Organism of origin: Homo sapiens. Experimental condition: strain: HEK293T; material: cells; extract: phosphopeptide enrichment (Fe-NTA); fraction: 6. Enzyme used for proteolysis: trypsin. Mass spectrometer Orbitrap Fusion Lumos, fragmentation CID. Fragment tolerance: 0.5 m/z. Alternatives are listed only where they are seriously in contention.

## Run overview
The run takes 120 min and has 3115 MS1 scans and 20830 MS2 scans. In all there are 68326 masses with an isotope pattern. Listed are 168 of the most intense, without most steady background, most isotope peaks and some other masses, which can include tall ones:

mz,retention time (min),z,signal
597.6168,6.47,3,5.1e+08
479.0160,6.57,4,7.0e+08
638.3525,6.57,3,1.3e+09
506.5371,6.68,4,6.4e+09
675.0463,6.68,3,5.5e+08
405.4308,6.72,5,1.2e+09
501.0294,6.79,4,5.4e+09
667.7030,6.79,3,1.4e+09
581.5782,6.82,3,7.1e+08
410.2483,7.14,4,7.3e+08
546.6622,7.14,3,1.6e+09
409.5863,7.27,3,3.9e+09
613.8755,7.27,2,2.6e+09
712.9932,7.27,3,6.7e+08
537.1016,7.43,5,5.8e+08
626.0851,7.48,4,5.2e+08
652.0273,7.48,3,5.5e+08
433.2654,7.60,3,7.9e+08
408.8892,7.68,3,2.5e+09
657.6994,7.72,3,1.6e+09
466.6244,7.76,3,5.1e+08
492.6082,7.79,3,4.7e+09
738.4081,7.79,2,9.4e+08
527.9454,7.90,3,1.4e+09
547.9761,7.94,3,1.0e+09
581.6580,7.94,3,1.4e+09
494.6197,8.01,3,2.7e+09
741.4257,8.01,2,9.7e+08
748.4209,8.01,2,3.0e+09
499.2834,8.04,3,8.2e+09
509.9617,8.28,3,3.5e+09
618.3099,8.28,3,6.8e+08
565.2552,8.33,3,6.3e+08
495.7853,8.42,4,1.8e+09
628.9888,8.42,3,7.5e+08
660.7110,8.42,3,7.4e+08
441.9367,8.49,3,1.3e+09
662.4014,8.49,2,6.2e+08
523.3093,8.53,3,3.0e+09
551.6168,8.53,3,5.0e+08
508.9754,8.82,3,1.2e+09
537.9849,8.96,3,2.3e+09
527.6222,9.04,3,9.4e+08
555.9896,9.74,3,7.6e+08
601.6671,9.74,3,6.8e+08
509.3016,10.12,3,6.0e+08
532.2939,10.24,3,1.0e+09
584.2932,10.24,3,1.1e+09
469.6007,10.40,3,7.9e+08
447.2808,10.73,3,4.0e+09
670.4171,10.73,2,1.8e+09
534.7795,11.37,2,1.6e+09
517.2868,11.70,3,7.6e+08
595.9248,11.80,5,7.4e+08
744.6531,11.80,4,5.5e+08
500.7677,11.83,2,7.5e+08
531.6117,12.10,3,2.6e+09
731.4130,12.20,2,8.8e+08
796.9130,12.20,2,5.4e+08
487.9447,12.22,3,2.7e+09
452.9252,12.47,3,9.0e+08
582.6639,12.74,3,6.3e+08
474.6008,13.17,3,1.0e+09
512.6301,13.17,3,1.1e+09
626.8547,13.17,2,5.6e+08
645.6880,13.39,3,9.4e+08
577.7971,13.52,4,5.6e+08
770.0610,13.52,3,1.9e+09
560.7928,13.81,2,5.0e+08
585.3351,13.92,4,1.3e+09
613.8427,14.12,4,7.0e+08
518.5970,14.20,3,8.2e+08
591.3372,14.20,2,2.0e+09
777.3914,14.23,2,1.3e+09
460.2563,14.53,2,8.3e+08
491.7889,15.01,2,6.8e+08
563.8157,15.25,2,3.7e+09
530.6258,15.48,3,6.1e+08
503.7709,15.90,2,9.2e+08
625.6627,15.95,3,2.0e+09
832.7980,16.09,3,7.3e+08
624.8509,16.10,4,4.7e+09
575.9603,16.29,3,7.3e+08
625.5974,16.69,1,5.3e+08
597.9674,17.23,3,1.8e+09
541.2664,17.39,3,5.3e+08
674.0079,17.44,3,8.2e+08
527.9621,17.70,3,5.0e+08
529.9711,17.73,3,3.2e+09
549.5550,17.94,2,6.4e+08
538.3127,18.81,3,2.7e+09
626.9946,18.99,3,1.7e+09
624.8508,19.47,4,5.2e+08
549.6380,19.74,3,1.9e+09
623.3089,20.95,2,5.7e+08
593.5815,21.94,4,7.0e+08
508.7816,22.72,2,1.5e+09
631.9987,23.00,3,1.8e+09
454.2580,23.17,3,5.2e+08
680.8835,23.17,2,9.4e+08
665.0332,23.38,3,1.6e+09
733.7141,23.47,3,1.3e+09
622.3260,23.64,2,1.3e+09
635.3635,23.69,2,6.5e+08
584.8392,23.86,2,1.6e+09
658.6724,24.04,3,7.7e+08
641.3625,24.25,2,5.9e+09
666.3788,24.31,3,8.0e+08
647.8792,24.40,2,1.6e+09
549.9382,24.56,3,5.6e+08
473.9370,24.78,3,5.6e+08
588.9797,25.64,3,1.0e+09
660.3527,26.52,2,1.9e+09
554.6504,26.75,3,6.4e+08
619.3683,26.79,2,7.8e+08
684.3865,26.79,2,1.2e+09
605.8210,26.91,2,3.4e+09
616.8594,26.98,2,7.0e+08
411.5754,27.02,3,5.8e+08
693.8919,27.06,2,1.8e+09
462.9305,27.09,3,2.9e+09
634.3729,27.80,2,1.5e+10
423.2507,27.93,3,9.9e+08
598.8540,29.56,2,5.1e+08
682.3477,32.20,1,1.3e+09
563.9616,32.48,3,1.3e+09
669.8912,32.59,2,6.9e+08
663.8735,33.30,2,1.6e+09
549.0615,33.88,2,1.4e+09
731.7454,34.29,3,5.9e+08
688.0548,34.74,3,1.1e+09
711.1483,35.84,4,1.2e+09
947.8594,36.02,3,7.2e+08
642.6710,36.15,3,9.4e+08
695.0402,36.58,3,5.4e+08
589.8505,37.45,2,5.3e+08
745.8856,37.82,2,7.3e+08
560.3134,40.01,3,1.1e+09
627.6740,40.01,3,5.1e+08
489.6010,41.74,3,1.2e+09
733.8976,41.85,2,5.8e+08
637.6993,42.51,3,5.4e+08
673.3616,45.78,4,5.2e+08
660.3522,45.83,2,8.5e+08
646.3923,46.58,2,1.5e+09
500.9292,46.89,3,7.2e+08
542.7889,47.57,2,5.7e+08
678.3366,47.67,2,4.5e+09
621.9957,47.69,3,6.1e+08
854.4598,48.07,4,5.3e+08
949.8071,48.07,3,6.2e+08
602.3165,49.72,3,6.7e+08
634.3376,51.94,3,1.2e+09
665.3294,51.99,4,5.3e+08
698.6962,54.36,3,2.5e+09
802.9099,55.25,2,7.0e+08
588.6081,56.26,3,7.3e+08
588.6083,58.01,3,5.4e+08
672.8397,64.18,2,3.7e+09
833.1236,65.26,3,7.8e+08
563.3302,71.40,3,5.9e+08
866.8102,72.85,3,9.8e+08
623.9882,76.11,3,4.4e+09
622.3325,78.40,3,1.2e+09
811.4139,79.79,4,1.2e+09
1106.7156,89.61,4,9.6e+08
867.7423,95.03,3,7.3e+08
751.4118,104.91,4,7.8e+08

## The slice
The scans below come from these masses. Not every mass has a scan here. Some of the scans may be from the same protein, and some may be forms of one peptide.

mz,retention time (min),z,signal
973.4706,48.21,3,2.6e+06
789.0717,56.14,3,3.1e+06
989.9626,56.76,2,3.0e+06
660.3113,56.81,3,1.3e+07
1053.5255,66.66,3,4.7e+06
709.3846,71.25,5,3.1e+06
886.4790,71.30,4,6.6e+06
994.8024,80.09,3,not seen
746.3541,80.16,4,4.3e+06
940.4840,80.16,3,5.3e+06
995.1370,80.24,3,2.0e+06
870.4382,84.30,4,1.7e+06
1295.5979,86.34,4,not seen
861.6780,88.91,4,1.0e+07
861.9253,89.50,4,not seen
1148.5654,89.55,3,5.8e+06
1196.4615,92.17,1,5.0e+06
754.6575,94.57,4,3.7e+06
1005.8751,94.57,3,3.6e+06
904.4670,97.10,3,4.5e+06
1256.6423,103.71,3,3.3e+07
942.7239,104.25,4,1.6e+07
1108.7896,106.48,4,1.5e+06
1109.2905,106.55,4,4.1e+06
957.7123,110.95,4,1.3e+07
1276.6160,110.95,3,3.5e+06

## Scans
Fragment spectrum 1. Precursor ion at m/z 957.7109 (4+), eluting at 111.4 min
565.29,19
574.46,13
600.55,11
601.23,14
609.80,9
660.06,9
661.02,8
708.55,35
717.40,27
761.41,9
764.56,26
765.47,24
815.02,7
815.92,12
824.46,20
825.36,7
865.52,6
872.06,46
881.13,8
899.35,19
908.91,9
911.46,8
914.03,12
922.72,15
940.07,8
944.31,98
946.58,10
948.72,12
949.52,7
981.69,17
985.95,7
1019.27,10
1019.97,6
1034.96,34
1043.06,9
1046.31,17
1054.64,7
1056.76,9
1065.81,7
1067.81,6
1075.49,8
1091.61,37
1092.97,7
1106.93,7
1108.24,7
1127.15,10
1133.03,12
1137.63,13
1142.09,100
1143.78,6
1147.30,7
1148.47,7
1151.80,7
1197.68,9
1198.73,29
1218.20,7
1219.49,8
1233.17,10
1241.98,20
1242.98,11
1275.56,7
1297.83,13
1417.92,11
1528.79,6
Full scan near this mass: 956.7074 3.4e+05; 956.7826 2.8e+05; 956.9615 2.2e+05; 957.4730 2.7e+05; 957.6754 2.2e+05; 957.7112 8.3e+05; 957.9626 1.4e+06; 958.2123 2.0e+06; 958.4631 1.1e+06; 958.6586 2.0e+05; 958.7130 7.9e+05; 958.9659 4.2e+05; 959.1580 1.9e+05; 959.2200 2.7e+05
ID: [TMT6plex]-YFDDEFTAQSITIT[Phospho]PPDRYDSLGLLELDQR
Est. probability: 85%
Lower-ranked matches: n/a
Protein: RAC-beta serine/threonine-protein kinase (AKT2, P31751)
Peak annotations: [(574.46, "b7(2+)"), (899.35, "b5"), (944.31, "y16(2+)"), (1034.96, "y17(2+)"), (1046.31, "b6"), (1056.76, "y9"), (1143.78, "y10"), (1241.98, "y21(2+)")]

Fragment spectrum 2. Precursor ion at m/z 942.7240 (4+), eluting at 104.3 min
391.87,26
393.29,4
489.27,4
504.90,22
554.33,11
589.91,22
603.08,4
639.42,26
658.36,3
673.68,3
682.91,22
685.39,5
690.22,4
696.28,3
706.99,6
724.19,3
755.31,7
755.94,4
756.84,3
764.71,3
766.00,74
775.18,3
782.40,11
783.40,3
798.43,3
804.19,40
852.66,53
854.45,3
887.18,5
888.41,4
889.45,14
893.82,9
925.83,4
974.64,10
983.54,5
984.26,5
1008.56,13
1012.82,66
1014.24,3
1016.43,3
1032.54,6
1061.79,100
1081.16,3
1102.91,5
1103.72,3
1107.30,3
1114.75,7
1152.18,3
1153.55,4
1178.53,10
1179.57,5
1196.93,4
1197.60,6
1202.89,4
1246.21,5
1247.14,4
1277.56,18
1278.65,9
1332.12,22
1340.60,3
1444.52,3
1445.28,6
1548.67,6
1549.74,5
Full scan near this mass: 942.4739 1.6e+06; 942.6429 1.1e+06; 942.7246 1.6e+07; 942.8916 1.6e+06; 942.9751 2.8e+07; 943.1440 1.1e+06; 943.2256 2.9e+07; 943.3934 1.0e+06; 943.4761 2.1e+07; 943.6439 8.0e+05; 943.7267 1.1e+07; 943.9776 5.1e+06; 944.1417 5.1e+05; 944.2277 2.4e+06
ID: [TMT6plex]-YPLC[Carbamidomethyl]SADAAVSTT[Phospho]PPGS[Phospho]PPPPPPLPEPPVLK[TMT6plex]
Est. probability: 70%
Lower-ranked matches: [TMT6plex]-YPLC[Carbamidomethyl]SADAAVST[Phospho]TPPGS[Phospho]PPPPPPLPEPPVLK[TMT6plex] (confidence 15%); [TMT6plex]-YPLC[Carbamidomethyl]SADAAVS[Phospho]TTPPGS[Phospho]PPPPPPLPEPPVLK[TMT6plex] (confidence 10%)
Protein: Death-inducer obliterator 1 (DIDO1, Q9BTC0)
Peak annotations under the best match: [(391.87, "y5(2+)"), (393.29, "b1"), (489.27, "y2"), (504.90, "y7(2+)"), (554.33, "b8(2+)"), (589.91, "b9(2+)"), (639.42, "b10(2+)"), (658.36, "y10(2+)"), (682.91, "b11(2+)"), (685.39, "y4"), (706.99, "y11(2+)"), (782.40, "y5"), (783.40, "y5 iso1"), (804.19, "y13(2+)"), (852.66, "y14(2+)"), (887.18, "y15-H3PO4(2+)"), (1008.56, "y7"), (1012.82, "y17(2+) or y18-H3PO4(2+)"), (1032.54, "b18-H3PO4(2+)"), (1061.79, "y18(2+)"), (1107.30, "b8"), (1152.18, "y19(2+)"), (1153.55, "y20-H3PO4(2+)"), (1178.53, "b9 or b20(2+)"), (1246.21, "y21(2+)"), (1277.56, "b10"), (1278.65, "b10 iso1"), (1332.12, "b24-H3PO4(2+)"), (1548.67, "b13-H3PO4"), (1549.74, "b13-H3PO4 iso1")]

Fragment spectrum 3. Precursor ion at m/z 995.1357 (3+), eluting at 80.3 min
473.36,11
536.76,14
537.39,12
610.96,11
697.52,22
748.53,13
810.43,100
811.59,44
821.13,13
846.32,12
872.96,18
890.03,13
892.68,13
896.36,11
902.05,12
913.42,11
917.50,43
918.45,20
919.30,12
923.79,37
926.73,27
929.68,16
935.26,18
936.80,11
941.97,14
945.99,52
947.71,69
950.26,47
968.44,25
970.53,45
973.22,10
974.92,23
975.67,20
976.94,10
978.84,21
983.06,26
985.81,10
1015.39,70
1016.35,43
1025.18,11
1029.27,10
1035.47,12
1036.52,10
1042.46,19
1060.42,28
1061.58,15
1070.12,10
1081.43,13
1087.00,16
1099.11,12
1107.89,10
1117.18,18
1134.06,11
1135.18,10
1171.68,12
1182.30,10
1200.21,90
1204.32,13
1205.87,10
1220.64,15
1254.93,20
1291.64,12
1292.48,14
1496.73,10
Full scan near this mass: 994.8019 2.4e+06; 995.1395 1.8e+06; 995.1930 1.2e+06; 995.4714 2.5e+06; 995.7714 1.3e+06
ID: [TMT6plex]-TPGVLLPGAGGAAGFGM[Oxidation]TS[Phospho]PPPPTS[Phospho]PSR with an M+1 precursor
Est. probability: 60%
Lower-ranked matches: [TMT6plex]-TPGVLLPGAGGAAGFGM[Oxidation]TS[Phospho]PPPPTSPS[Phospho]R with an M+1 precursor (confidence 15%); [TMT6plex]-TPGVLLPGAGGAAGFGM[Oxidation]TS[Phospho]PPPPT[Phospho]SPSR with an M+1 precursor (confidence 5%); [TMT6plex]-TPGVLLPGAGGAAGFGM[Oxidation]T[Phospho]SPPPPTS[Phospho]PSR with an M+1 precursor (confidence 5%)
Protein: E1A-binding protein p400 (EP400, Q96L91) (or a close relative)
Peak annotations under the best match: [(697.52, "b5"), (748.53, "b15(2+)"), (810.43, "b6"), (811.59, "b6 iso1"), (846.32, "y15(2+)"), (917.50, "y17(2+) or y9-H3PO4"), (945.99, "y18(2+)"), (1015.39, "y9"), (1016.35, "y9 iso1"), (1035.47, "b9"), (1081.43, "b21(2+) or b22-H3PO4(2+)"), (1087.00, "y22(2+)"), (1182.30, "y10"), (1200.21, "y24(2+)"), (1220.64, "b12"), (1291.64, "b13")]

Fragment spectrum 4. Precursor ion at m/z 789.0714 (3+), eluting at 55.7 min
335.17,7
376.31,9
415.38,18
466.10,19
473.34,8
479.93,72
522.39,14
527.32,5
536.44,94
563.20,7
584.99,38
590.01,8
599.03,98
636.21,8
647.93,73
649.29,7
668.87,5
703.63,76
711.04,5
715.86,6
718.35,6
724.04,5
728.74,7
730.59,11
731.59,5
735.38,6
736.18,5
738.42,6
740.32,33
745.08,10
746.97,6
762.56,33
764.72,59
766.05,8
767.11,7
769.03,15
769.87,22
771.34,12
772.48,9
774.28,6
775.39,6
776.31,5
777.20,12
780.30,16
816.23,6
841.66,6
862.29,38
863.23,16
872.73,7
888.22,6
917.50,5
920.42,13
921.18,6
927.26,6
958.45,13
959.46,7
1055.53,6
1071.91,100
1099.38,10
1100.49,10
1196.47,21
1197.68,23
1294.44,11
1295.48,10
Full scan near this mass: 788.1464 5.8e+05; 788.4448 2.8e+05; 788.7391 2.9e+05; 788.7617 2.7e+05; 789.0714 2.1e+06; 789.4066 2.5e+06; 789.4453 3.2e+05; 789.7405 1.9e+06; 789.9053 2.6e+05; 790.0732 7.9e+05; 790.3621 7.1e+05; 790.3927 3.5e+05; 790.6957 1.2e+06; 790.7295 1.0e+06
ID: [TMT6plex]-K[TMT6plex]LEEIPPAS[Phospho]PEMAQMR
Est. probability: 99%
Lower-ranked matches: n/a
Protein: E1A-binding protein p400 (EP400, Q96L91) (or a close relative)
Peak annotations: [(415.38, "b3(2+)"), (466.10, "y8-H3PO4(2+)"), (479.93, "b4(2+)"), (536.44, "b5(2+)"), (584.99, "b6(2+)"), (599.03, "y11-H3PO4(2+) or y10(2+)"), (636.21, "y5"), (647.93, "y11(2+)"), (668.87, "b8(2+)"), (703.63, "b9-H3PO4(2+)"), (769.03, "y13(2+)"), (862.29, "y7"), (863.23, "y7 iso1"), (917.50, "b13-H3PO4(2+)"), (958.45, "b4"), (959.46, "b4 iso1"), (1071.91, "b5"), (1196.47, "y11-H3PO4"), (1197.68, "y10"), (1294.44, "y11"), (1295.48, "y11 iso1")]

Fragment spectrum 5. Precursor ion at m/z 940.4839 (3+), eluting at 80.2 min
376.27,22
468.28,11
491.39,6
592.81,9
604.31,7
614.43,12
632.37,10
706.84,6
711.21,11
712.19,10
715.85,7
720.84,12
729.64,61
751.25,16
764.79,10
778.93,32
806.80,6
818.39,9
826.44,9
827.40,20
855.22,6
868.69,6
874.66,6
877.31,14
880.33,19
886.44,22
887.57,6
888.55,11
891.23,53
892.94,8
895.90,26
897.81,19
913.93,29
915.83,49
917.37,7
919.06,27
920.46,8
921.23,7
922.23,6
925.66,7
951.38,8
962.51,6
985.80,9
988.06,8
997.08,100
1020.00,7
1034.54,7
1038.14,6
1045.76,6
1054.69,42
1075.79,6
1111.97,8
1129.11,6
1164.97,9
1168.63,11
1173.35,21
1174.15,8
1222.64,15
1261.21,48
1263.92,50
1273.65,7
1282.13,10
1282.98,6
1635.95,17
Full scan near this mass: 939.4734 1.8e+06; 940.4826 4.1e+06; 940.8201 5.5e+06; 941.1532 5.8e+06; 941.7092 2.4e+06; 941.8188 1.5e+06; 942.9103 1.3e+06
ID: [TMT6plex]-SS[Phospho]LDDK[TMT6plex]PQFPGASAEFIDK[TMT6plex]
Est. probability: 75%
Lower-ranked matches: [TMT6plex]-S[Phospho]SLDDK[TMT6plex]PQFPGASAEFIDK[TMT6plex] (confidence 20%)
Protein: 2-oxoisovalerate dehydrogenase subunit alpha, mitochondrial (BCKDHA, P12694)
Peak annotations under the best match: [(376.27, "y1"), (491.39, "y2"), (592.81, "b6(2+) or b7-H3PO4(2+)"), (604.31, "y3"), (614.43, "b4-H3PO4"), (632.37, "y10(2+)"), (729.64, "b9-H3PO4(2+) or b5-H3PO4"), (751.25, "y4"), (778.93, "b9(2+)"), (806.80, "b11-H3PO4(2+)"), (818.39, "y13(2+) or b10-H2O(2+)"), (827.40, "b5 or b10(2+)"), (880.33, "y5"), (886.44, "b13-H3PO4(2+)"), (891.23, "b12(2+)"), (951.38, "y6"), (988.06, "y14-H2O(2+)"), (997.08, "y14(2+)"), (1045.76, "y15-H2O(2+)"), (1054.69, "y15(2+)"), (1111.97, "y16(2+)"), (1164.97, "b17(2+)"), (1168.63, "y17(2+)"), (1222.64, "b18(2+)"), (1263.92, "y10"), (1635.95, "y13")]

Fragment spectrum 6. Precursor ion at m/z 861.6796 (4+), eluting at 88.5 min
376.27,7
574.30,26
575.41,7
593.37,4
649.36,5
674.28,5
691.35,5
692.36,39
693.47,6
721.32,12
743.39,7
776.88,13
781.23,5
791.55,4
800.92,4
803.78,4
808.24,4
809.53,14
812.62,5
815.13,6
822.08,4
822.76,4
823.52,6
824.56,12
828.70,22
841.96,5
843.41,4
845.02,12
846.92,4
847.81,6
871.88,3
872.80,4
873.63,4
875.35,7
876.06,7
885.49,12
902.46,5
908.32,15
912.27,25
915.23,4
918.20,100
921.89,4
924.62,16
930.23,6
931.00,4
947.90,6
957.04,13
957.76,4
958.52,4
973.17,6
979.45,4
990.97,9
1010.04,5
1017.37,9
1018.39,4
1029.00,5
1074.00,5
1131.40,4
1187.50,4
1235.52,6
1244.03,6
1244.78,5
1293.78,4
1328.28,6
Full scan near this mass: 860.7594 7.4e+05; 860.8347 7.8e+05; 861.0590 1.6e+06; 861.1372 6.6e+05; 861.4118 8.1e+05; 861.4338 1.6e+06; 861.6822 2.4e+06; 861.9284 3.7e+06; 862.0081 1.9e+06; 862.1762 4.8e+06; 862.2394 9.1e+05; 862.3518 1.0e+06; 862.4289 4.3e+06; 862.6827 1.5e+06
ID: [TMT6plex]-YLSVPPSPNISTSESRS[Phospho]PPEGDTTLFLSR
Est. probability: 50%
Lower-ranked matches: [TMT6plex]-YLSVPPSPNISTSESRSPPEGDTTLFLS[Phospho]R (confidence 10%); [TMT6plex]-YLSVPPSPNISTSES[Phospho]RSPPEGDTTLFLSR (confidence 10%); [TMT6plex]-YLSVPPSPNISTSESRSPPEGDTT[Phospho]LFLSR (confidence 5%)
Protein: Death-inducer obliterator 1 (DIDO1, Q9BTC0), if the peptide is right
Peak annotations under the best match: [(593.37, "b3"), (692.36, "b4"), (693.47, "b4 iso1"), (824.56, "y22(3+)"), (828.70, "y14(2+)"), (871.88, "y15(2+)"), (912.27, "y25-H2O(3+)"), (918.20, "y25(3+)"), (973.17, "b16(2+)"), (1074.00, "y19(2+)"), (1235.52, "y11")]

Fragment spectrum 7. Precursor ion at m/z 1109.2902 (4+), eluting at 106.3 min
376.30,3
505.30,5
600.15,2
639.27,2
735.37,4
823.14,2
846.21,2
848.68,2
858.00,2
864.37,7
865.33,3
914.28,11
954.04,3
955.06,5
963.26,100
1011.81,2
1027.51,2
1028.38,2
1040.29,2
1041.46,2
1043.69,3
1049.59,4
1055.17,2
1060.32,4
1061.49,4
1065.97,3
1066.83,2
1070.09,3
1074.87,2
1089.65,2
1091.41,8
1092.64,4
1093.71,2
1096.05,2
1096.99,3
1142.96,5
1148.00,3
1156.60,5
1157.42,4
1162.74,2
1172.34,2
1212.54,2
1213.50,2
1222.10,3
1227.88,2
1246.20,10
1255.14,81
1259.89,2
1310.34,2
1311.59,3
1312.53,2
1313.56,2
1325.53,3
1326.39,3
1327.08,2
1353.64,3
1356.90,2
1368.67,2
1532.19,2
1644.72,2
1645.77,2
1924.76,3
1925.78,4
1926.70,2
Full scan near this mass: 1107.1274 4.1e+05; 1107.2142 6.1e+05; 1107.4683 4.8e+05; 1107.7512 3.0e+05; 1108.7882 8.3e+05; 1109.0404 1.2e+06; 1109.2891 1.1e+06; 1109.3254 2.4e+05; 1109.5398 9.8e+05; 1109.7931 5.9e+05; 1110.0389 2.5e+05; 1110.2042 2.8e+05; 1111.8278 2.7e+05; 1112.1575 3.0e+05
ID: [TMT6plex]-LNLS[Phospho]PSQYINEENLPVYPDEINSSDSINIETEEK[TMT6plex] with an M+2 precursor
Est. probability: 30%
Lower-ranked matches: [TMT6plex]-LNLSPS[Phospho]QYINEEN[Deamidated]LPVYPDEINSSDSINIETEEK[TMT6plex] with an M+1 precursor (confidence 25%); [TMT6plex]-LNLSPS[Phospho]QYIN[Deamidated]EENLPVYPDEINSSDSINIETEEK[TMT6plex] with an M+1 precursor (confidence 20%)
Protein: Outer kinetochore KNL1 complex subunit KNL1 (KNL1, Q8NG31), if the peptide is right
Peak annotations under the best match: [(376.30, "y1"), (505.30, "y2"), (639.27, "b4-H3PO4"), (735.37, "y4"), (864.37, "y5"), (865.33, "y5 iso1"), (914.28, "b14-H3PO4(2+)"), (963.26, "b14(2+)"), (1049.59, "b7"), (1065.97, "y17-H2O(2+)"), (1091.41, "y7"), (1156.60, "y18(2+)"), (1212.54, "b8"), (1213.50, "b8 iso1"), (1325.53, "b9"), (1326.39, "b9 iso1"), (1924.76, "b14"), (1925.78, "b14 iso1")]

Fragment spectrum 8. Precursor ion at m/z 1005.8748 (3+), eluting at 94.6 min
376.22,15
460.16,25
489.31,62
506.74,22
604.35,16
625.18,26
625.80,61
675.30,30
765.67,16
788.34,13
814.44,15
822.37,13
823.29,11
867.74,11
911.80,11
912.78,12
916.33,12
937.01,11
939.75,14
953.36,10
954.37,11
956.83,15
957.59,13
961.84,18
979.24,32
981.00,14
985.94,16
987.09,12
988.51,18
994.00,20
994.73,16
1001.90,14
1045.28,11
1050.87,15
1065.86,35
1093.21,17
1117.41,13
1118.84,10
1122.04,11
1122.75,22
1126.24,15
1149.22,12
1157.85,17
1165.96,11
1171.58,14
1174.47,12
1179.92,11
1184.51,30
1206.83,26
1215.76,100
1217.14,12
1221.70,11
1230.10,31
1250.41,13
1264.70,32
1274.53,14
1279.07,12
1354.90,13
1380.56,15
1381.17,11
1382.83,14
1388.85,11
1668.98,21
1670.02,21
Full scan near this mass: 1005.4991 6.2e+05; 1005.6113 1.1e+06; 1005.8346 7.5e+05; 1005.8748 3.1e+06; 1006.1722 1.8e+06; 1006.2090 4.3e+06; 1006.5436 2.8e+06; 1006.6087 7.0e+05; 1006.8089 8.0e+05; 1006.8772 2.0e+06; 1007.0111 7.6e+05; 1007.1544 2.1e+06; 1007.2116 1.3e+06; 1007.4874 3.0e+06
ID: [TMT6plex]-TEPEGLRPAS[Phospho]PLALTQEQLADLK[TMT6plex]
Est. probability: 98%
Lower-ranked matches: n/a
Protein: Isoform 2 of Zinc finger protein GLI2 (GLI2, P10070-2)
Peak annotations: [(376.22, "y1"), (460.16, "b2"), (489.31, "y2"), (506.74, "b7(2+)"), (604.35, "y3"), (625.80, "b10-H3PO4(2+)"), (675.30, "y4"), (788.34, "y5"), (822.37, "b14-H3PO4(2+)"), (937.01, "b16-H3PO4(2+)"), (954.37, "y15(2+)"), (985.94, "b16(2+)"), (1065.86, "b18-H3PO4(2+)"), (1122.04, "b19-H3PO4(2+)"), (1157.85, "b20-H3PO4(2+)"), (1171.58, "b19(2+)"), (1206.83, "b20(2+)"), (1230.10, "y20(2+)"), (1274.53, "y9"), (1279.07, "y21(2+)"), (1668.98, "y13"), (1670.02, "y13 iso1")]

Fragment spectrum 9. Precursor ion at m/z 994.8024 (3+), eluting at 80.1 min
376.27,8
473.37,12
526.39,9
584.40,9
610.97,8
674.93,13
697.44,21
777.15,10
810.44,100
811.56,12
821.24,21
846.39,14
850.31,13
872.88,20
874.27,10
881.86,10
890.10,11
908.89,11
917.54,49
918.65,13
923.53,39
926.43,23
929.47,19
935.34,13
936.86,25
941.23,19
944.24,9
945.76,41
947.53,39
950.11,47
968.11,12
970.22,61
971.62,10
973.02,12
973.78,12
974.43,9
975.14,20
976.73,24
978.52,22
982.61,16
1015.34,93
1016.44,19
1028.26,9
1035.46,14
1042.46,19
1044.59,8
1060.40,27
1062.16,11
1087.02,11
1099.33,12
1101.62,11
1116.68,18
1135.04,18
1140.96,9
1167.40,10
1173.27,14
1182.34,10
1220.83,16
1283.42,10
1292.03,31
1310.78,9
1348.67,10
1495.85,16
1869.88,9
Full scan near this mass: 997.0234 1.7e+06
ID: [TMT6plex]-TPGVLLPGAGGAAGFGM[Oxidation]TS[Phospho]PPPPTS[Phospho]PSR
Est. probability: 65%
Lower-ranked matches: [TMT6plex]-TPGVLLPGAGGAAGFGM[Oxidation]TS[Phospho]PPPPTSPS[Phospho]R (confidence 20%); [TMT6plex]-TPGVLLPGAGGAAGFGM[Oxidation]T[Phospho]SPPPPTS[Phospho]PSR (confidence 5%); [TMT6plex]-TPGVLLPGAGGAAGFGM[Oxidation]TS[Phospho]PPPPT[Phospho]SPSR (confidence 5%)
Protein: E1A-binding protein p400 (EP400, Q96L91) (or a close relative)
Peak annotations under the best match: [(526.39, "y4"), (584.40, "b4"), (610.97, "b12(2+)"), (674.93, "b14(2+)"), (697.44, "b5"), (777.15, "b16(2+)"), (810.44, "b6"), (811.56, "b6 iso1"), (821.24, "y7"), (846.39, "y15(2+)"), (850.31, "b17(2+)"), (872.88, "y16-H2O(2+)"), (881.86, "y16(2+)"), (917.54, "y17(2+)"), (935.34, "b19-H3PO4(2+)"), (945.76, "y18(2+)"), (974.43, "y19(2+)"), (1015.34, "y9"), (1016.44, "y9 iso1"), (1035.46, "b9"), (1087.02, "y22(2+)"), (1182.34, "y10"), (1283.42, "y11"), (1348.67, "b14"), (1495.85, "b15"), (1869.88, "b19-H3PO4")]

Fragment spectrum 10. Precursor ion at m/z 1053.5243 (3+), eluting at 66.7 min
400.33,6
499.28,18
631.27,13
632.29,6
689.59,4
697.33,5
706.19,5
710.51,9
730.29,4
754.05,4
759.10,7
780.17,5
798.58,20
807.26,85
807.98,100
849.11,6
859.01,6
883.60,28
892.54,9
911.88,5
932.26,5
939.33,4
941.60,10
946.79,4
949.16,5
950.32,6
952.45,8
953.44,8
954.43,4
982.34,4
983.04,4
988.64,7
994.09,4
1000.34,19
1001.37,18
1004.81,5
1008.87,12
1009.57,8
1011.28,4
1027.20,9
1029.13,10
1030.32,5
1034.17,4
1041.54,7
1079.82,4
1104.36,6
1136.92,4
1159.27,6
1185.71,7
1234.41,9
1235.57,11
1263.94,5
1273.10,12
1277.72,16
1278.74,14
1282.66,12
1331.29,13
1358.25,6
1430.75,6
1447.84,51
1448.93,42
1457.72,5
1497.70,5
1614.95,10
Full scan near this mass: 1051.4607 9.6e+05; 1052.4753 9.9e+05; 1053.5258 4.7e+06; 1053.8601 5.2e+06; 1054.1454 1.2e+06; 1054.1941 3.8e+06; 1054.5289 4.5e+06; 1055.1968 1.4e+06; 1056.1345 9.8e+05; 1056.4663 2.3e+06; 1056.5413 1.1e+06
ID: [TMT6plex]-VAVPTGPTPLDST[Phospho]PPGGAPHPLTGQEEAR
Est. probability: 80%
Lower-ranked matches: [TMT6plex]-VAVPTGPTPLDS[Phospho]TPPGGAPHPLTGQEEAR (confidence 20%)
Protein: Ubiquitin carboxyl-terminal hydrolase 19 (USP19, O94966)
Peak annotations under the best match: [(400.33, "b2"), (499.28, "b3"), (697.33, "b5"), (710.51, "y14(2+)"), (759.10, "y15(2+)"), (798.58, "y16-H2O(2+)"), (807.26, "y16(2+)"), (892.54, "y18-H3PO4(2+)"), (941.60, "y18(2+)"), (952.45, "b8"), (982.34, "y9-H2O"), (1000.34, "y9"), (1234.41, "y11"), (1235.57, "b23(2+)"), (1273.10, "y25-H2O(2+)"), (1277.72, "b11"), (1278.74, "b11 iso1"), (1447.84, "b13-H3PO4"), (1448.93, "b13-H3PO4 iso1")]

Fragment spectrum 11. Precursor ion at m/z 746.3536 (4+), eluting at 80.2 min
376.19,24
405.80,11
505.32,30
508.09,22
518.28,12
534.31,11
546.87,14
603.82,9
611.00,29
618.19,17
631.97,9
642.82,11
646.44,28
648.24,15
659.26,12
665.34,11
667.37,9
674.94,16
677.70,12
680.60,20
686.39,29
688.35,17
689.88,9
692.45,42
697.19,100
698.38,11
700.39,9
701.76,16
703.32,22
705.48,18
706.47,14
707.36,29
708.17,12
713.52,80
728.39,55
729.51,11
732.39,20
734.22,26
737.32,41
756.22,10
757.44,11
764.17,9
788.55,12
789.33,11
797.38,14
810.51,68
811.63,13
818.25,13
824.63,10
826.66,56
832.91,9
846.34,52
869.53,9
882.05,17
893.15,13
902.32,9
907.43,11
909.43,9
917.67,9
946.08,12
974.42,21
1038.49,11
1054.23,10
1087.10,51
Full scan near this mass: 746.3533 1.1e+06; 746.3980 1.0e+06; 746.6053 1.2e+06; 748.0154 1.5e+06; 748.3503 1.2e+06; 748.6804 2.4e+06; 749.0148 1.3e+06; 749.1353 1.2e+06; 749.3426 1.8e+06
ID: [TMT6plex]-TPGVLLPGAGGAAGFGM[Oxidation]TS[Phospho]PPPPTS[Phospho]PSR
Est. probability: 55%
Lower-ranked matches: [TMT6plex]-TPGVLLPGAGGAAGFGM[Oxidation]TS[Phospho]PPPPTSPS[Phospho]R (confidence 10%); [TMT6plex]-TPGVLLPGAGGAAGFGM[Oxidation]T[Phospho]SPPPPTS[Phospho]PSR (confidence 10%); [TMT6plex]-TPGVLLPGAGGAAGFGM[Oxidation]TSPPPPTS[Phospho]PS[Phospho]R (confidence 5%)
Protein: E1A-binding protein p400 (EP400, Q96L91) (or a close relative), if the peptide is right
Peak annotations under the best match: [(674.94, "b14(2+)"), (810.51, "b6"), (811.63, "b6 iso1"), (846.34, "y15(2+)"), (882.05, "y16(2+)"), (917.67, "y17(2+) or y9-H3PO4"), (946.08, "y18(2+)"), (974.42, "y19(2+)"), (1038.49, "y21(2+)"), (1087.10, "y22(2+)")]

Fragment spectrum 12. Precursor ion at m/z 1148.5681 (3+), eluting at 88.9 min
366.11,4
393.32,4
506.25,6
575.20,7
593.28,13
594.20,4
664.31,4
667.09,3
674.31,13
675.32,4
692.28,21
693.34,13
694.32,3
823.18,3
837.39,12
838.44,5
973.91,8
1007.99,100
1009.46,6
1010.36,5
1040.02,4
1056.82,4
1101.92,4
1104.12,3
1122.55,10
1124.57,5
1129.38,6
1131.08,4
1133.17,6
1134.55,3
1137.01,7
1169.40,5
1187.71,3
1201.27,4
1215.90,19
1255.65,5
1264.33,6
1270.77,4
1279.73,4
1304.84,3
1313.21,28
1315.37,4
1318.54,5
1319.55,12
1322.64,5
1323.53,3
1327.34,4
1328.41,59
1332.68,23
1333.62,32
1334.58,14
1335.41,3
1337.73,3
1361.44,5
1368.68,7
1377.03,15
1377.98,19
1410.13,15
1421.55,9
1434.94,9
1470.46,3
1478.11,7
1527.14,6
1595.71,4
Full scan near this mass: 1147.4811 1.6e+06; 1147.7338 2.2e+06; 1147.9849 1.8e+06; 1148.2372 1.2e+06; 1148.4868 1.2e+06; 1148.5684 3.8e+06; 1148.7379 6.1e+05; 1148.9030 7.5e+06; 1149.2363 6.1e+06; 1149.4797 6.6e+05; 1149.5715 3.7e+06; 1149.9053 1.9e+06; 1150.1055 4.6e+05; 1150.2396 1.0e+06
ID: [TMT6plex]-YLSVPPSPNISTSESRS[Phospho]PPEGDTTLFLSR
Est. probability: 70%
Lower-ranked matches: [TMT6plex]-YLSVPPSPNISTSES[Phospho]RSPPEGDTTLFLSR (confidence 5%)
Protein: Death-inducer obliterator 1 (DIDO1, Q9BTC0), if the peptide is right
Peak annotations under the best match: [(393.32, "b1"), (506.25, "b2"), (575.20, "b3-H2O"), (593.28, "b3"), (594.20, "b3 iso1"), (674.31, "b4-H2O"), (675.32, "b4-H2O iso1"), (692.28, "b4"), (837.39, "y7"), (838.44, "y7 iso1"), (1007.99, "b17-H3PO4(2+)"), (1009.46, "y9"), (1169.40, "b20-H3PO4(2+)"), (1319.55, "y24-NH3(2+) or y24-H2O(2+)"), (1328.41, "y24(2+)"), (1332.68, "y12"), (1377.03, "y25(2+) or y26-H3PO4(2+)")]

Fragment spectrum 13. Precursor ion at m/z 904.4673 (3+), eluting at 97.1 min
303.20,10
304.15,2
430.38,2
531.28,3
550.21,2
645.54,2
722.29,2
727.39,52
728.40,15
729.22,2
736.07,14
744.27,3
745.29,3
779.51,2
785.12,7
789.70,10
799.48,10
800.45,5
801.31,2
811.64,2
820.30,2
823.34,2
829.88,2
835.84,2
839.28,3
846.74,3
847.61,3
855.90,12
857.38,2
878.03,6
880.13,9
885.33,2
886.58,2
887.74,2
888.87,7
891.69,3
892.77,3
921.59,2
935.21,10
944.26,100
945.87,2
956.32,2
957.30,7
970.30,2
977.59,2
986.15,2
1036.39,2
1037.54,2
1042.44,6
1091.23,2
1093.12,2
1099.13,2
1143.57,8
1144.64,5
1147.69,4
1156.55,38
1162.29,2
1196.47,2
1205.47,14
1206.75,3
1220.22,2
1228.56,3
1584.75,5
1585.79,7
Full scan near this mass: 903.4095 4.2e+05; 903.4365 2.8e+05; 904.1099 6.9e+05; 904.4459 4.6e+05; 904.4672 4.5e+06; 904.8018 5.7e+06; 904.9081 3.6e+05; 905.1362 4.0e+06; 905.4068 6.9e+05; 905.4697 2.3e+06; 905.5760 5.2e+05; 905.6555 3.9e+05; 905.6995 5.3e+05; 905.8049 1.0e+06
ID: [TMT6plex]-SITIT[Phospho]PPDRYDSLGLLELDQR
Est. probability: 65%
Lower-ranked matches: [TMT6plex]-SIT[Phospho]ITPPDRYDSLGLLELDQR (confidence 25%); [TMT6plex]-S[Phospho]ITITPPDRYDSLGLLELDQR (confidence 5%)
Protein: RAC-beta serine/threonine-protein kinase (AKT2, P31751)
Peak annotations under the best match: [(303.20, "y2"), (727.39, "b10(2+) or b5-H3PO4"), (736.07, "b11-H3PO4(2+)"), (785.12, "b11(2+)"), (789.70, "y13(2+)"), (799.48, "y20(3+)"), (921.59, "b7-H3PO4"), (935.21, "y16-H2O(2+)"), (944.26, "y16(2+)"), (977.59, "b16-H3PO4(2+)"), (1143.57, "y10"), (1144.64, "y10 iso1"), (1147.69, "b18(2+)"), (1156.55, "b19-H3PO4(2+)"), (1205.47, "b19(2+)")]

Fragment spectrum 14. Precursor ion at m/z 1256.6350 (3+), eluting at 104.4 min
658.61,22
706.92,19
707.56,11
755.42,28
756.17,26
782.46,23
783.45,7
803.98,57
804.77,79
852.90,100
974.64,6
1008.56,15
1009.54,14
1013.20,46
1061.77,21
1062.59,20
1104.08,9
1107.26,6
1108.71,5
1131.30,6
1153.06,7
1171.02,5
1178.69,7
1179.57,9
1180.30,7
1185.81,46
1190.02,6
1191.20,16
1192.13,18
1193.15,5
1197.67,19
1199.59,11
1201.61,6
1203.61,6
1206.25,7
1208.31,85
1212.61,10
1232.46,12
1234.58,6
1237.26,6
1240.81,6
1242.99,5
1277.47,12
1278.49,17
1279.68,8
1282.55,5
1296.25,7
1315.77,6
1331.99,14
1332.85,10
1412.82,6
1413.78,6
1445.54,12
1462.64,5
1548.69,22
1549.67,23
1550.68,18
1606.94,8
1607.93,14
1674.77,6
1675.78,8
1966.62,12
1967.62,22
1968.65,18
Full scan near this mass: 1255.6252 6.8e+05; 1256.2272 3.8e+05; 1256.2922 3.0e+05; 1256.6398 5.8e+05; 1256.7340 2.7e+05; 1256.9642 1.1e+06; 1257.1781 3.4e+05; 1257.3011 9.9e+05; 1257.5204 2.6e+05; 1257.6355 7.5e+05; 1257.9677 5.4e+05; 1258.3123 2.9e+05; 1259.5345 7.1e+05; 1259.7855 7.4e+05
ID: [TMT6plex]-YPLC[Carbamidomethyl]SADAAVS[Phospho]TTPPGS[Phospho]PPPPPPLPEPPVLK[TMT6plex]
Est. probability: 35%
Lower-ranked matches: [TMT6plex]-YPLC[Carbamidomethyl]SADAAVSTT[Phospho]PPGS[Phospho]PPPPPPLPEPPVLK[TMT6plex] (confidence 30%); [TMT6plex]-YPLC[Carbamidomethyl]SADAAVST[Phospho]TPPGS[Phospho]PPPPPPLPEPPVLK[TMT6plex] (confidence 15%); [TMT6plex]-YPLC[Carbamidomethyl]S[Phospho]ADAAVSTTPPGS[Phospho]PPPPPPLPEPPVLK[TMT6plex] (confidence 5%)
Protein: Death-inducer obliterator 1 (DIDO1, Q9BTC0)
Peak annotations under the best match: [(658.61, "y10(2+)"), (706.92, "y11(2+)"), (755.42, "y12(2+)"), (782.46, "y5"), (783.45, "y5 iso1"), (803.98, "y13(2+)"), (852.90, "y14(2+)"), (1008.56, "y7"), (1013.20, "y17(2+)"), (1061.77, "y18(2+)"), (1237.26, "y21-H2O(2+)"), (1277.47, "b10"), (1282.55, "y23-H3PO4(2+)"), (1315.77, "y10"), (1331.99, "b24-H3PO4(2+)"), (1412.82, "y11"), (1413.78, "y11 iso1"), (1548.69, "b13-H3PO4"), (1549.67, "b13-H3PO4 iso1"), (1606.94, "y13")]

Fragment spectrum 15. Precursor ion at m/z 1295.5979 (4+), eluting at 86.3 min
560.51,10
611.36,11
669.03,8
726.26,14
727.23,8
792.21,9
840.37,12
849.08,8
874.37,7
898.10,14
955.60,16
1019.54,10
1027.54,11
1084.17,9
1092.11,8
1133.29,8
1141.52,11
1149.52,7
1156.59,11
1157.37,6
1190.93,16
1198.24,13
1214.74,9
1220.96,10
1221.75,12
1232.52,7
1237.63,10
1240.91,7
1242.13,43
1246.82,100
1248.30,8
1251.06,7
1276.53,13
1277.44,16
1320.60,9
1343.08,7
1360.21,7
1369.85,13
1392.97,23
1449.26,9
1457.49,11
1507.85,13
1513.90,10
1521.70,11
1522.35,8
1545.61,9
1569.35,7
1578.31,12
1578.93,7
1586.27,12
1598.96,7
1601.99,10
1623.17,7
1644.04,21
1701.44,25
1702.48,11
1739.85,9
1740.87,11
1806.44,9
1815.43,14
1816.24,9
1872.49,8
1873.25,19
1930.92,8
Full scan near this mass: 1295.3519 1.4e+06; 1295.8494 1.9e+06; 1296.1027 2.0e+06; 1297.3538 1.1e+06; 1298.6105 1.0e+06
ID: [TMT6plex]-K[TMT6plex]AS[Phospho]IS[Phospho]LTDDEVDDEEETIEEEEANEGVVDHQTELSNLAK[TMT6plex] with an M+1 precursor
Est. probability: 55%
Lower-ranked matches: [TMT6plex]-K[TMT6plex]AS[Phospho]ISLT[Phospho]DDEVDDEEETIEEEEANEGVVDHQTELSNLAK[TMT6plex] with an M+1 precursor (confidence 20%); [TMT6plex]-K[TMT6plex]ASIS[Phospho]LT[Phospho]DDEVDDEEETIEEEEANEGVVDHQTELSNLAK[TMT6plex] with an M+1 precursor (confidence 20%)
Protein: E1A-binding protein p400 (EP400, Q96L91)
Peak annotations under the best match: [(560.51, "y3"), (611.36, "b7-H3PO4(2+)"), (669.03, "b8-H3PO4(2+)"), (726.26, "b9-H3PO4(2+)"), (874.37, "y6"), (898.10, "b12-H3PO4(2+)"), (955.60, "b13-H3PO4(2+)"), (1027.54, "y17(2+)"), (1092.11, "y18(2+)"), (1149.52, "b16-H3PO4(2+)"), (1156.59, "y19(2+)"), (1198.24, "b16(2+)"), (1214.74, "y9-H2O"), (1220.96, "y20(2+)"), (1232.52, "y9"), (1320.60, "b19-H3PO4(2+)"), (1360.21, "b32-H3PO4(3+)"), (1369.85, "y10 or b19(2+)"), (1392.97, "y23(2+) or b32(3+)"), (1457.49, "y24(2+)"), (1507.85, "y37(3+) or b36-H3PO4(3+)"), (1521.70, "y25(2+) or a9"), (1569.35, "b38-H3PO4(3+)"), (1586.27, "y26(2+)"), (1598.96, "b23(2+)"), (1601.99, "b38(3+)"), (1644.04, "y27(2+)"), (1701.44, "y28(2+)"), (1739.85, "y14"), (1806.44, "y30-H2O(2+)"), (1815.43, "y30(2+)"), (1873.25, "y31(2+)")]

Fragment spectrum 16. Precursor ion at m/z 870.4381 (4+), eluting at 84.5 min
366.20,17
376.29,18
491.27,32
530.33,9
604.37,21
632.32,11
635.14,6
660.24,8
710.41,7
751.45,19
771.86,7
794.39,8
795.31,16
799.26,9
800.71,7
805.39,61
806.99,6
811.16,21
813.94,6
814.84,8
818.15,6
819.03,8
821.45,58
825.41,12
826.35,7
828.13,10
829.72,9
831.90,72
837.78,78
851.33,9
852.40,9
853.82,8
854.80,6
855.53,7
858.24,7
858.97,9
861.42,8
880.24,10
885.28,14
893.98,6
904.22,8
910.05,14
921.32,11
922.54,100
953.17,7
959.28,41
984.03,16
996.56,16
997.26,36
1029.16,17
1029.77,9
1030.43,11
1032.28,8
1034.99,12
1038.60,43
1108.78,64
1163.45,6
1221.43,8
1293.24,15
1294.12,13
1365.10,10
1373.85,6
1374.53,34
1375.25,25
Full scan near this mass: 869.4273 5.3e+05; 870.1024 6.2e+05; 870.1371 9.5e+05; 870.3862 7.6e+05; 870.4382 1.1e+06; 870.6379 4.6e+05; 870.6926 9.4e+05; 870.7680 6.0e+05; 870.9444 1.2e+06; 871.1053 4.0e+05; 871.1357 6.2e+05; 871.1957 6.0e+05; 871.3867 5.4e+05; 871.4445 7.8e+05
ID: [TMT6plex]-QQQQFSS[Phospho]LDDK[TMT6plex]PQFPGASAEFIDK[TMT6plex]
Est. probability: 45%
Lower-ranked matches: [TMT6plex]-QQQQFS[Phospho]SLDDK[TMT6plex]PQFPGASAEFIDK[TMT6plex] (confidence 40%)
Protein: 2-oxoisovalerate dehydrogenase subunit alpha, mitochondrial (BCKDHA, P12694)
Peak annotations under the best match: [(376.29, "y1"), (491.27, "y2"), (604.37, "y3"), (632.32, "y10(2+)"), (751.45, "y4"), (997.26, "y14(2+)"), (1034.99, "b13(2+)"), (1038.60, "y7"), (1108.78, "b14(2+)"), (1365.10, "b20(2+)")]

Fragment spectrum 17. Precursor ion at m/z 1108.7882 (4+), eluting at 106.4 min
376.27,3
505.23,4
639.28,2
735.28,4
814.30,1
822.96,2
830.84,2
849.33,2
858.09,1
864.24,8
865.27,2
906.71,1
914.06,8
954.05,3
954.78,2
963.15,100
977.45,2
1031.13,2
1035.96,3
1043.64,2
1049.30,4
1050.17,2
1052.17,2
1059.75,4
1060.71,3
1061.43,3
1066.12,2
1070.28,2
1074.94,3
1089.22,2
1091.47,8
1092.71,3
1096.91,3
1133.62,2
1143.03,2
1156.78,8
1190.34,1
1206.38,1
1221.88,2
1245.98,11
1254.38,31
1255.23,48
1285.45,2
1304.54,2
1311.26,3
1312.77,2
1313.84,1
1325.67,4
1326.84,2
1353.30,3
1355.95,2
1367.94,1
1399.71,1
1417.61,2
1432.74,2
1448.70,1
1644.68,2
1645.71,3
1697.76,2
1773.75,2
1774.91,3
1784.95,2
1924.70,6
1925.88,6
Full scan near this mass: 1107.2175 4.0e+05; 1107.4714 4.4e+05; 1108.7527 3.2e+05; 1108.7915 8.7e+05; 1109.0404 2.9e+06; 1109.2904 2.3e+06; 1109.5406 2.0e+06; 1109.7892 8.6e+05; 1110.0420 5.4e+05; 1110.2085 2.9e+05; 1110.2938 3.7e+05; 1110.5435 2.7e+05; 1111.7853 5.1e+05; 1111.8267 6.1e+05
ID: [TMT6plex]-LNLS[Phospho]PSQYINEENLPVYPDEINSSDSINIETEEK[TMT6plex]
Est. probability: 70%
Lower-ranked matches: [TMT6plex]-LNLSPSQY[Phospho]INEENLPVYPDEINSSDSINIETEEK[TMT6plex] (confidence 10%); [TMT6plex]-LNLSPS[Phospho]QYINEENLPVYPDEINSSDSINIETEEK[TMT6plex] (confidence 10%)
Protein: Outer kinetochore KNL1 complex subunit KNL1 (KNL1, Q8NG31)
Peak annotations under the best match: [(376.27, "y1"), (505.23, "y2"), (639.28, "b4-H3PO4"), (735.28, "y4"), (864.24, "y5"), (865.27, "y5 iso1"), (914.06, "b14-H3PO4(2+)"), (963.15, "b14(2+)"), (1049.30, "b7"), (1050.17, "b7 iso1"), (1066.12, "y17-H2O(2+)"), (1074.94, "y17(2+)"), (1091.47, "y7"), (1156.78, "y18(2+)"), (1245.98, "y20-NH3(2+) or y20-H2O(2+)"), (1254.38, "y20(2+)"), (1311.26, "y21(2+)"), (1325.67, "b9"), (1326.84, "b9 iso1"), (1924.70, "b14"), (1925.88, "b14 iso1")]

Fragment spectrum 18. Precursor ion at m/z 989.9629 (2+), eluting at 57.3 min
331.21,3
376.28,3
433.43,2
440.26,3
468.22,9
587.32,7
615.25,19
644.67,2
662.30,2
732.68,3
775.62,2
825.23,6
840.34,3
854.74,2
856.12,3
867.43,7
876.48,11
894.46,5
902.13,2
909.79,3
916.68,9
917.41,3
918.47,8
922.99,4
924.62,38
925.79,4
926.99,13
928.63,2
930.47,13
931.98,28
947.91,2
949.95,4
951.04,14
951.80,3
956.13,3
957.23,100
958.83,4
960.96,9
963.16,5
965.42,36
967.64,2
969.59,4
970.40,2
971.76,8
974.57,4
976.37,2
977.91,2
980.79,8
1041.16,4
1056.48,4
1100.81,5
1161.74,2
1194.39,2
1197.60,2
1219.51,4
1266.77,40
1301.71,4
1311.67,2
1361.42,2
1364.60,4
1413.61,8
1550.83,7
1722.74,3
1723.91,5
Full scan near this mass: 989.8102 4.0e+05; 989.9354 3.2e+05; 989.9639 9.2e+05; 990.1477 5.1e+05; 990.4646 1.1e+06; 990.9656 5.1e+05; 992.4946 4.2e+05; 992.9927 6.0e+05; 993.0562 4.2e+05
ID: [TMT6plex]-THFPQFS[Phospho]YSASIRE
Est. probability: 95%
Lower-ranked matches: n/a
Protein: RAC-beta serine/threonine-protein kinase (AKT2, P31751)
Peak annotations: [(331.21, "b1"), (440.26, "a2"), (468.22, "b2"), (587.32, "a3"), (615.25, "b3"), (662.30, "y6"), (840.34, "b5"), (867.43, "b13-H3PO4(2+)"), (894.46, "y8-H3PO4"), (916.68, "b13(2+)"), (969.59, "b6-H2O"), (980.79, "precursor-H2O(2+)"), (1056.48, "b7-H3PO4"), (1219.51, "b8-H3PO4"), (1266.77, "y11-H3PO4"), (1364.60, "y11"), (1413.61, "y12-H3PO4"), (1550.83, "y13-H3PO4")]

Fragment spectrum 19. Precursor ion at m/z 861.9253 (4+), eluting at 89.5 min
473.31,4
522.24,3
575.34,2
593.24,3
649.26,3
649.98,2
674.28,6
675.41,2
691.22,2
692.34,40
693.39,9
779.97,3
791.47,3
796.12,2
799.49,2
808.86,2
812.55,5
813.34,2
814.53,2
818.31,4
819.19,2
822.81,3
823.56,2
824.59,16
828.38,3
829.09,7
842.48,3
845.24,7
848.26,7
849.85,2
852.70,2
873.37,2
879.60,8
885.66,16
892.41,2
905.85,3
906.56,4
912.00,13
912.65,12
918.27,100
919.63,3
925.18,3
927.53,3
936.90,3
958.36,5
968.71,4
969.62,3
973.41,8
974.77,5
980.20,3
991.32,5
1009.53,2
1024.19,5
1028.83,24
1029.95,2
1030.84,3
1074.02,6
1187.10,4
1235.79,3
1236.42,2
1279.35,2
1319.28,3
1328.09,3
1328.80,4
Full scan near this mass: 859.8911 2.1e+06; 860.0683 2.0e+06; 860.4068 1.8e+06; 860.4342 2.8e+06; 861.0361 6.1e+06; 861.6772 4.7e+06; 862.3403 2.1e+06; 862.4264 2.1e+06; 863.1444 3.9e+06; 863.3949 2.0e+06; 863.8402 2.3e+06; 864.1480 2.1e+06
ID: [TMT6plex]-YLSVPPSPNISTSESRS[Phospho]PPEGDTTLFLSR with an M+1 precursor
Est. probability: 55%
Lower-ranked matches: [TMT6plex]-YLSVPPSPN[Deamidated]ISTSESRS[Phospho]PPEGDTTLFLSR (confidence 20%); [TMT6plex]-YLSVPPSPNISTSES[Phospho]RSPPEGDTTLFLSR with an M+1 precursor (confidence 5%)
Protein: Death-inducer obliterator 1 (DIDO1, Q9BTC0), if the peptide is right
Peak annotations under the best match: [(522.24, "y4"), (575.34, "b3-H2O"), (593.24, "b3"), (692.34, "b4"), (693.39, "b4 iso1"), (824.59, "y22(3+)"), (828.38, "y14(2+)"), (918.27, "y25(3+)"), (973.41, "b7 or b16(2+)"), (1009.53, "y9"), (1074.02, "y19(2+)"), (1187.10, "y22-H3PO4(2+)")]

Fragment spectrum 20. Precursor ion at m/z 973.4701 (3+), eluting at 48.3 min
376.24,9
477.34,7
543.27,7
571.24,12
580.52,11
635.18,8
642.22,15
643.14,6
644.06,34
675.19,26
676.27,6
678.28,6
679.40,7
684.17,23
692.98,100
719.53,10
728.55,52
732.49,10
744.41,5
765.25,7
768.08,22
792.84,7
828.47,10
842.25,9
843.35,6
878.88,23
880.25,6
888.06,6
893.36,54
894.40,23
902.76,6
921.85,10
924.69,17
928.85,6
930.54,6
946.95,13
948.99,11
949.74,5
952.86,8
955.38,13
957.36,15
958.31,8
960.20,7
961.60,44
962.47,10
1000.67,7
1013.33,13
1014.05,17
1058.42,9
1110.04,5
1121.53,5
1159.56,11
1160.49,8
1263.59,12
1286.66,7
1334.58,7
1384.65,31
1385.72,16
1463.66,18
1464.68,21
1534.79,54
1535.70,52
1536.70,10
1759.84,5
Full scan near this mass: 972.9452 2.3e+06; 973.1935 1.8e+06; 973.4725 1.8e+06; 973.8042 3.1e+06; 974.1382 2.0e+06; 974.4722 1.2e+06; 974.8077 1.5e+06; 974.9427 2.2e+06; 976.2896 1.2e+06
ID: [TMT6plex]-SLFTSQPSGEAEAPQTTDS[Phospho]PTTK[TMT6plex]
Est. probability: 98%
Lower-ranked matches: n/a
Protein: Inactive tyrosine-protein kinase PEAK1 (PEAK1, Q9H792)
Peak annotations: [(376.24, "y1"), (477.34, "y2"), (580.52, "y8(2+)"), (644.06, "y10-H3PO4(2+) or y9(2+)"), (678.28, "b4"), (679.40, "y11-H3PO4(2+)"), (692.98, "y10(2+)"), (719.53, "y11-H2O(2+)"), (728.55, "y11(2+)"), (732.49, "b12(2+)"), (744.41, "y5-H3PO4"), (765.25, "b5"), (768.08, "b13(2+)"), (792.84, "y12(2+)"), (828.47, "y13(2+)"), (842.25, "y5"), (843.35, "y5 iso1"), (880.25, "b15(2+)"), (893.36, "b6 or y14(2+)"), (921.85, "y15(2+) or b16-H2O(2+)"), (957.36, "y6"), (958.31, "y6 iso1"), (1013.33, "y17(2+)"), (1058.42, "y7"), (1159.56, "y8"), (1160.49, "y8 iso1"), (1263.59, "b10"), (1286.66, "y10-H3PO4"), (1334.58, "b11"), (1384.65, "y10"), (1385.72, "y10 iso1"), (1463.66, "b12"), (1534.79, "b13"), (1535.70, "b13 iso1"), (1759.84, "b15")]

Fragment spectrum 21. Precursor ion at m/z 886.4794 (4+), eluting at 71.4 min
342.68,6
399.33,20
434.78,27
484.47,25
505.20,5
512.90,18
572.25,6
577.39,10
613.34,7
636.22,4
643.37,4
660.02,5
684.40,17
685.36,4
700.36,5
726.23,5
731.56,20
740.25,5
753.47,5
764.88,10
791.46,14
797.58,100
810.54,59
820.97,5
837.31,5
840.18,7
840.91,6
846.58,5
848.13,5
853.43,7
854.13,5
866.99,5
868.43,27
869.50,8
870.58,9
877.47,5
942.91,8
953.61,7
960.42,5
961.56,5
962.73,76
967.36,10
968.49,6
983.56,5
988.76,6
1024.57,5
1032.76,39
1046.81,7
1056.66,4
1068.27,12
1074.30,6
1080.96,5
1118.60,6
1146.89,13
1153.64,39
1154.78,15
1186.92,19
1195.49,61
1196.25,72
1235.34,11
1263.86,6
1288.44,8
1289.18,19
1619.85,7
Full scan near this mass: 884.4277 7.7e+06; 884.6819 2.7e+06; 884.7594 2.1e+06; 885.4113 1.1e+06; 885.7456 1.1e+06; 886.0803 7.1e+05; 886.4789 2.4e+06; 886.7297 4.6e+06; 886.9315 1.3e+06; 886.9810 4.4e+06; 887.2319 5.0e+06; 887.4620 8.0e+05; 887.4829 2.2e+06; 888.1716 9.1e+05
ID: [TMT6plex]-VAVNALAVGEPGTASK[TMT6plex]PAS[Phospho]PIGGPTQEEK[TMT6plex]
Est. probability: 98%
Lower-ranked matches: n/a
Protein: E1A-binding protein p400 (EP400, Q96L91)
Peak annotations: [(399.33, "b6(2+)"), (434.78, "b7(2+)"), (484.47, "b8(2+)"), (505.20, "y2"), (512.90, "b9(2+)"), (577.39, "b10(2+)"), (613.34, "b4"), (684.40, "b5"), (685.36, "b5 iso1"), (726.23, "y11(2+)"), (731.56, "b14-H2O(2+)"), (797.58, "b6 or y19(3+)"), (810.54, "y13(2+)"), (868.43, "b7"), (869.50, "b7 iso1"), (960.42, "y6"), (962.73, "b16(2+)"), (967.36, "b8"), (968.49, "b8 iso1"), (983.56, "y15-H3PO4(2+)"), (1024.57, "b9"), (1032.76, "y15(2+)"), (1046.81, "b18(2+)"), (1056.66, "y8-H2O"), (1068.27, "y16(2+)"), (1080.96, "b19-H3PO4(2+)"), (1118.60, "y17(2+)"), (1146.89, "y19-H3PO4(2+) or y18(2+)"), (1153.64, "b10"), (1154.78, "b10 iso1"), (1195.49, "y19(2+)"), (1235.34, "b21(2+)"), (1263.86, "b22(2+)"), (1288.44, "y21(2+)"), (1619.85, "y13")]

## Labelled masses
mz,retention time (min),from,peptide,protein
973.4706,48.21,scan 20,[TMT6plex]-SLFTSQPSGEAEAPQTTDS[Phospho]PTTK[TMT6plex],PEAK1
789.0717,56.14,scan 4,[TMT6plex]-K[TMT6plex]LEEIPPAS[Phospho]PEMAQMR,EP400 (or a close relative)
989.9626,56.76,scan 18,[TMT6plex]-THFPQFS[Phospho]YSASIRE,AKT2
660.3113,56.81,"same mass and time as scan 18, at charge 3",[TMT6plex]-THFPQFS[Phospho]YSASIRE,AKT2
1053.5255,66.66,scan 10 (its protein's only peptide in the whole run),[TMT6plex]-VAVPTGPTPLDST[Phospho]PPGGAPHPLTGQEEAR (site uncertain),USP19 (rests on one peptide)
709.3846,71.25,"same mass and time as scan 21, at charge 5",[TMT6plex]-VAVNALAVGEPGTASK[TMT6plex]PAS[Phospho]PIGGPTQEEK[TMT6plex],EP400
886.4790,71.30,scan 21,[TMT6plex]-VAVNALAVGEPGTASK[TMT6plex]PAS[Phospho]PIGGPTQEEK[TMT6plex],EP400
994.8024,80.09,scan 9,[TMT6plex]-TPGVLLPGAGGAAGFGM[Oxidation]TS[Phospho]PPPPTS[Phospho]PSR (site uncertain),EP400 (or a close relative)
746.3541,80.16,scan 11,[TMT6plex]-TPGVLLPGAGGAAGFGM[Oxidation]TS[Phospho]PPPPTS[Phospho]PSR (uncertain),"EP400 (or a close relative), if the peptide is right"
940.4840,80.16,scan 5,[TMT6plex]-SS[Phospho]LDDK[TMT6plex]PQFPGASAEFIDK[TMT6plex] (site uncertain),BCKDHA
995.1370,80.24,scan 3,[TMT6plex]-TPGVLLPGAGGAAGFGM[Oxidation]TS[Phospho]PPPPTS[Phospho]PSR with an M+1 precursor (site uncertain),EP400 (or a close relative)
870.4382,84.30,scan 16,[TMT6plex]-QQQQFSS[Phospho]LDDK[TMT6plex]PQFPGASAEFIDK[TMT6plex] (site uncertain),BCKDHA
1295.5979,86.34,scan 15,[TMT6plex]-K[TMT6plex]AS[Phospho]IS[Phospho]LTDDEVDDEEETIEEEEANEGVVDHQTELSNLAK[TMT6plex] with an M+1 precursor (site uncertain),EP400
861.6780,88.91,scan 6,[TMT6plex]-YLSVPPSPNISTSESRS[Phospho]PPEGDTTLFLSR (only a guess),"DIDO1, if the peptide is right"
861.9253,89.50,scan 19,[TMT6plex]-YLSVPPSPNISTSESRS[Phospho]PPEGDTTLFLSR with an M+1 precursor (uncertain),"DIDO1, if the peptide is right"
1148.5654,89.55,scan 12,[TMT6plex]-YLSVPPSPNISTSESRS[Phospho]PPEGDTTLFLSR (uncertain),"DIDO1, if the peptide is right"
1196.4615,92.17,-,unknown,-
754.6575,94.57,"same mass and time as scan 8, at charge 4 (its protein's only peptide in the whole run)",[TMT6plex]-TEPEGLRPAS[Phospho]PLALTQEQLADLK[TMT6plex],GLI2 (rests on one peptide)
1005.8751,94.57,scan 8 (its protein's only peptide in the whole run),[TMT6plex]-TEPEGLRPAS[Phospho]PLALTQEQLADLK[TMT6plex],GLI2 (rests on one peptide)
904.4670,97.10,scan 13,[TMT6plex]-SITIT[Phospho]PPDRYDSLGLLELDQR (site uncertain),AKT2
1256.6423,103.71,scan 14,[TMT6plex]-YPLC[Carbamidomethyl]SADAAVS[Phospho]TTPPGS[Phospho]PPPPPPLPEPPVLK[TMT6plex] (site uncertain),DIDO1
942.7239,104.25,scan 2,[TMT6plex]-YPLC[Carbamidomethyl]SADAAVSTT[Phospho]PPGS[Phospho]PPPPPPLPEPPVLK[TMT6plex] (site uncertain),DIDO1
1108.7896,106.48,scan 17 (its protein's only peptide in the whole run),[TMT6plex]-LNLS[Phospho]PSQYINEENLPVYPDEINSSDSINIETEEK[TMT6plex] (site uncertain),KNL1 (rests on one peptide)
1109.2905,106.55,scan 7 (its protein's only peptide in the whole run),[TMT6plex]-LNLS[Phospho]PSQYINEENLPVYPDEINSSDSINIETEEK[TMT6plex] with an M+2 precursor (only a guess),"KNL1, if the peptide is right (rests on one peptide)"
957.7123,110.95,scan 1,[TMT6plex]-YFDDEFTAQSITIT[Phospho]PPDRYDSLGLLELDQR,AKT2
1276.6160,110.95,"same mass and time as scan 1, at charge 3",[TMT6plex]-YFDDEFTAQSITIT[Phospho]PPDRYDSLGLLELDQR,AKT2

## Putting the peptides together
- Scans 1, 13 and 18: 3 peptides of RAC-beta serine/threonine-protein kinase (AKT2, P31751). These scans cover residues 438-481 of its 481 residues.
- Scans 3, 4, 9, 15 and 21: 4 peptides of E1A-binding protein p400 (EP400, Q96L91). These scans cover residues 297-324, 350-365, 939-977 and 1714-1742 of its 3159 residues. 2 of the peptides could also come from a close relative. Scan 11 may belong here too.
- Scans 5 and 16: 2 peptides of 2-oxoisovalerate dehydrogenase subunit alpha, mitochondrial (BCKDHA, P12694). These scans cover residues 41-64 of its 445 residues.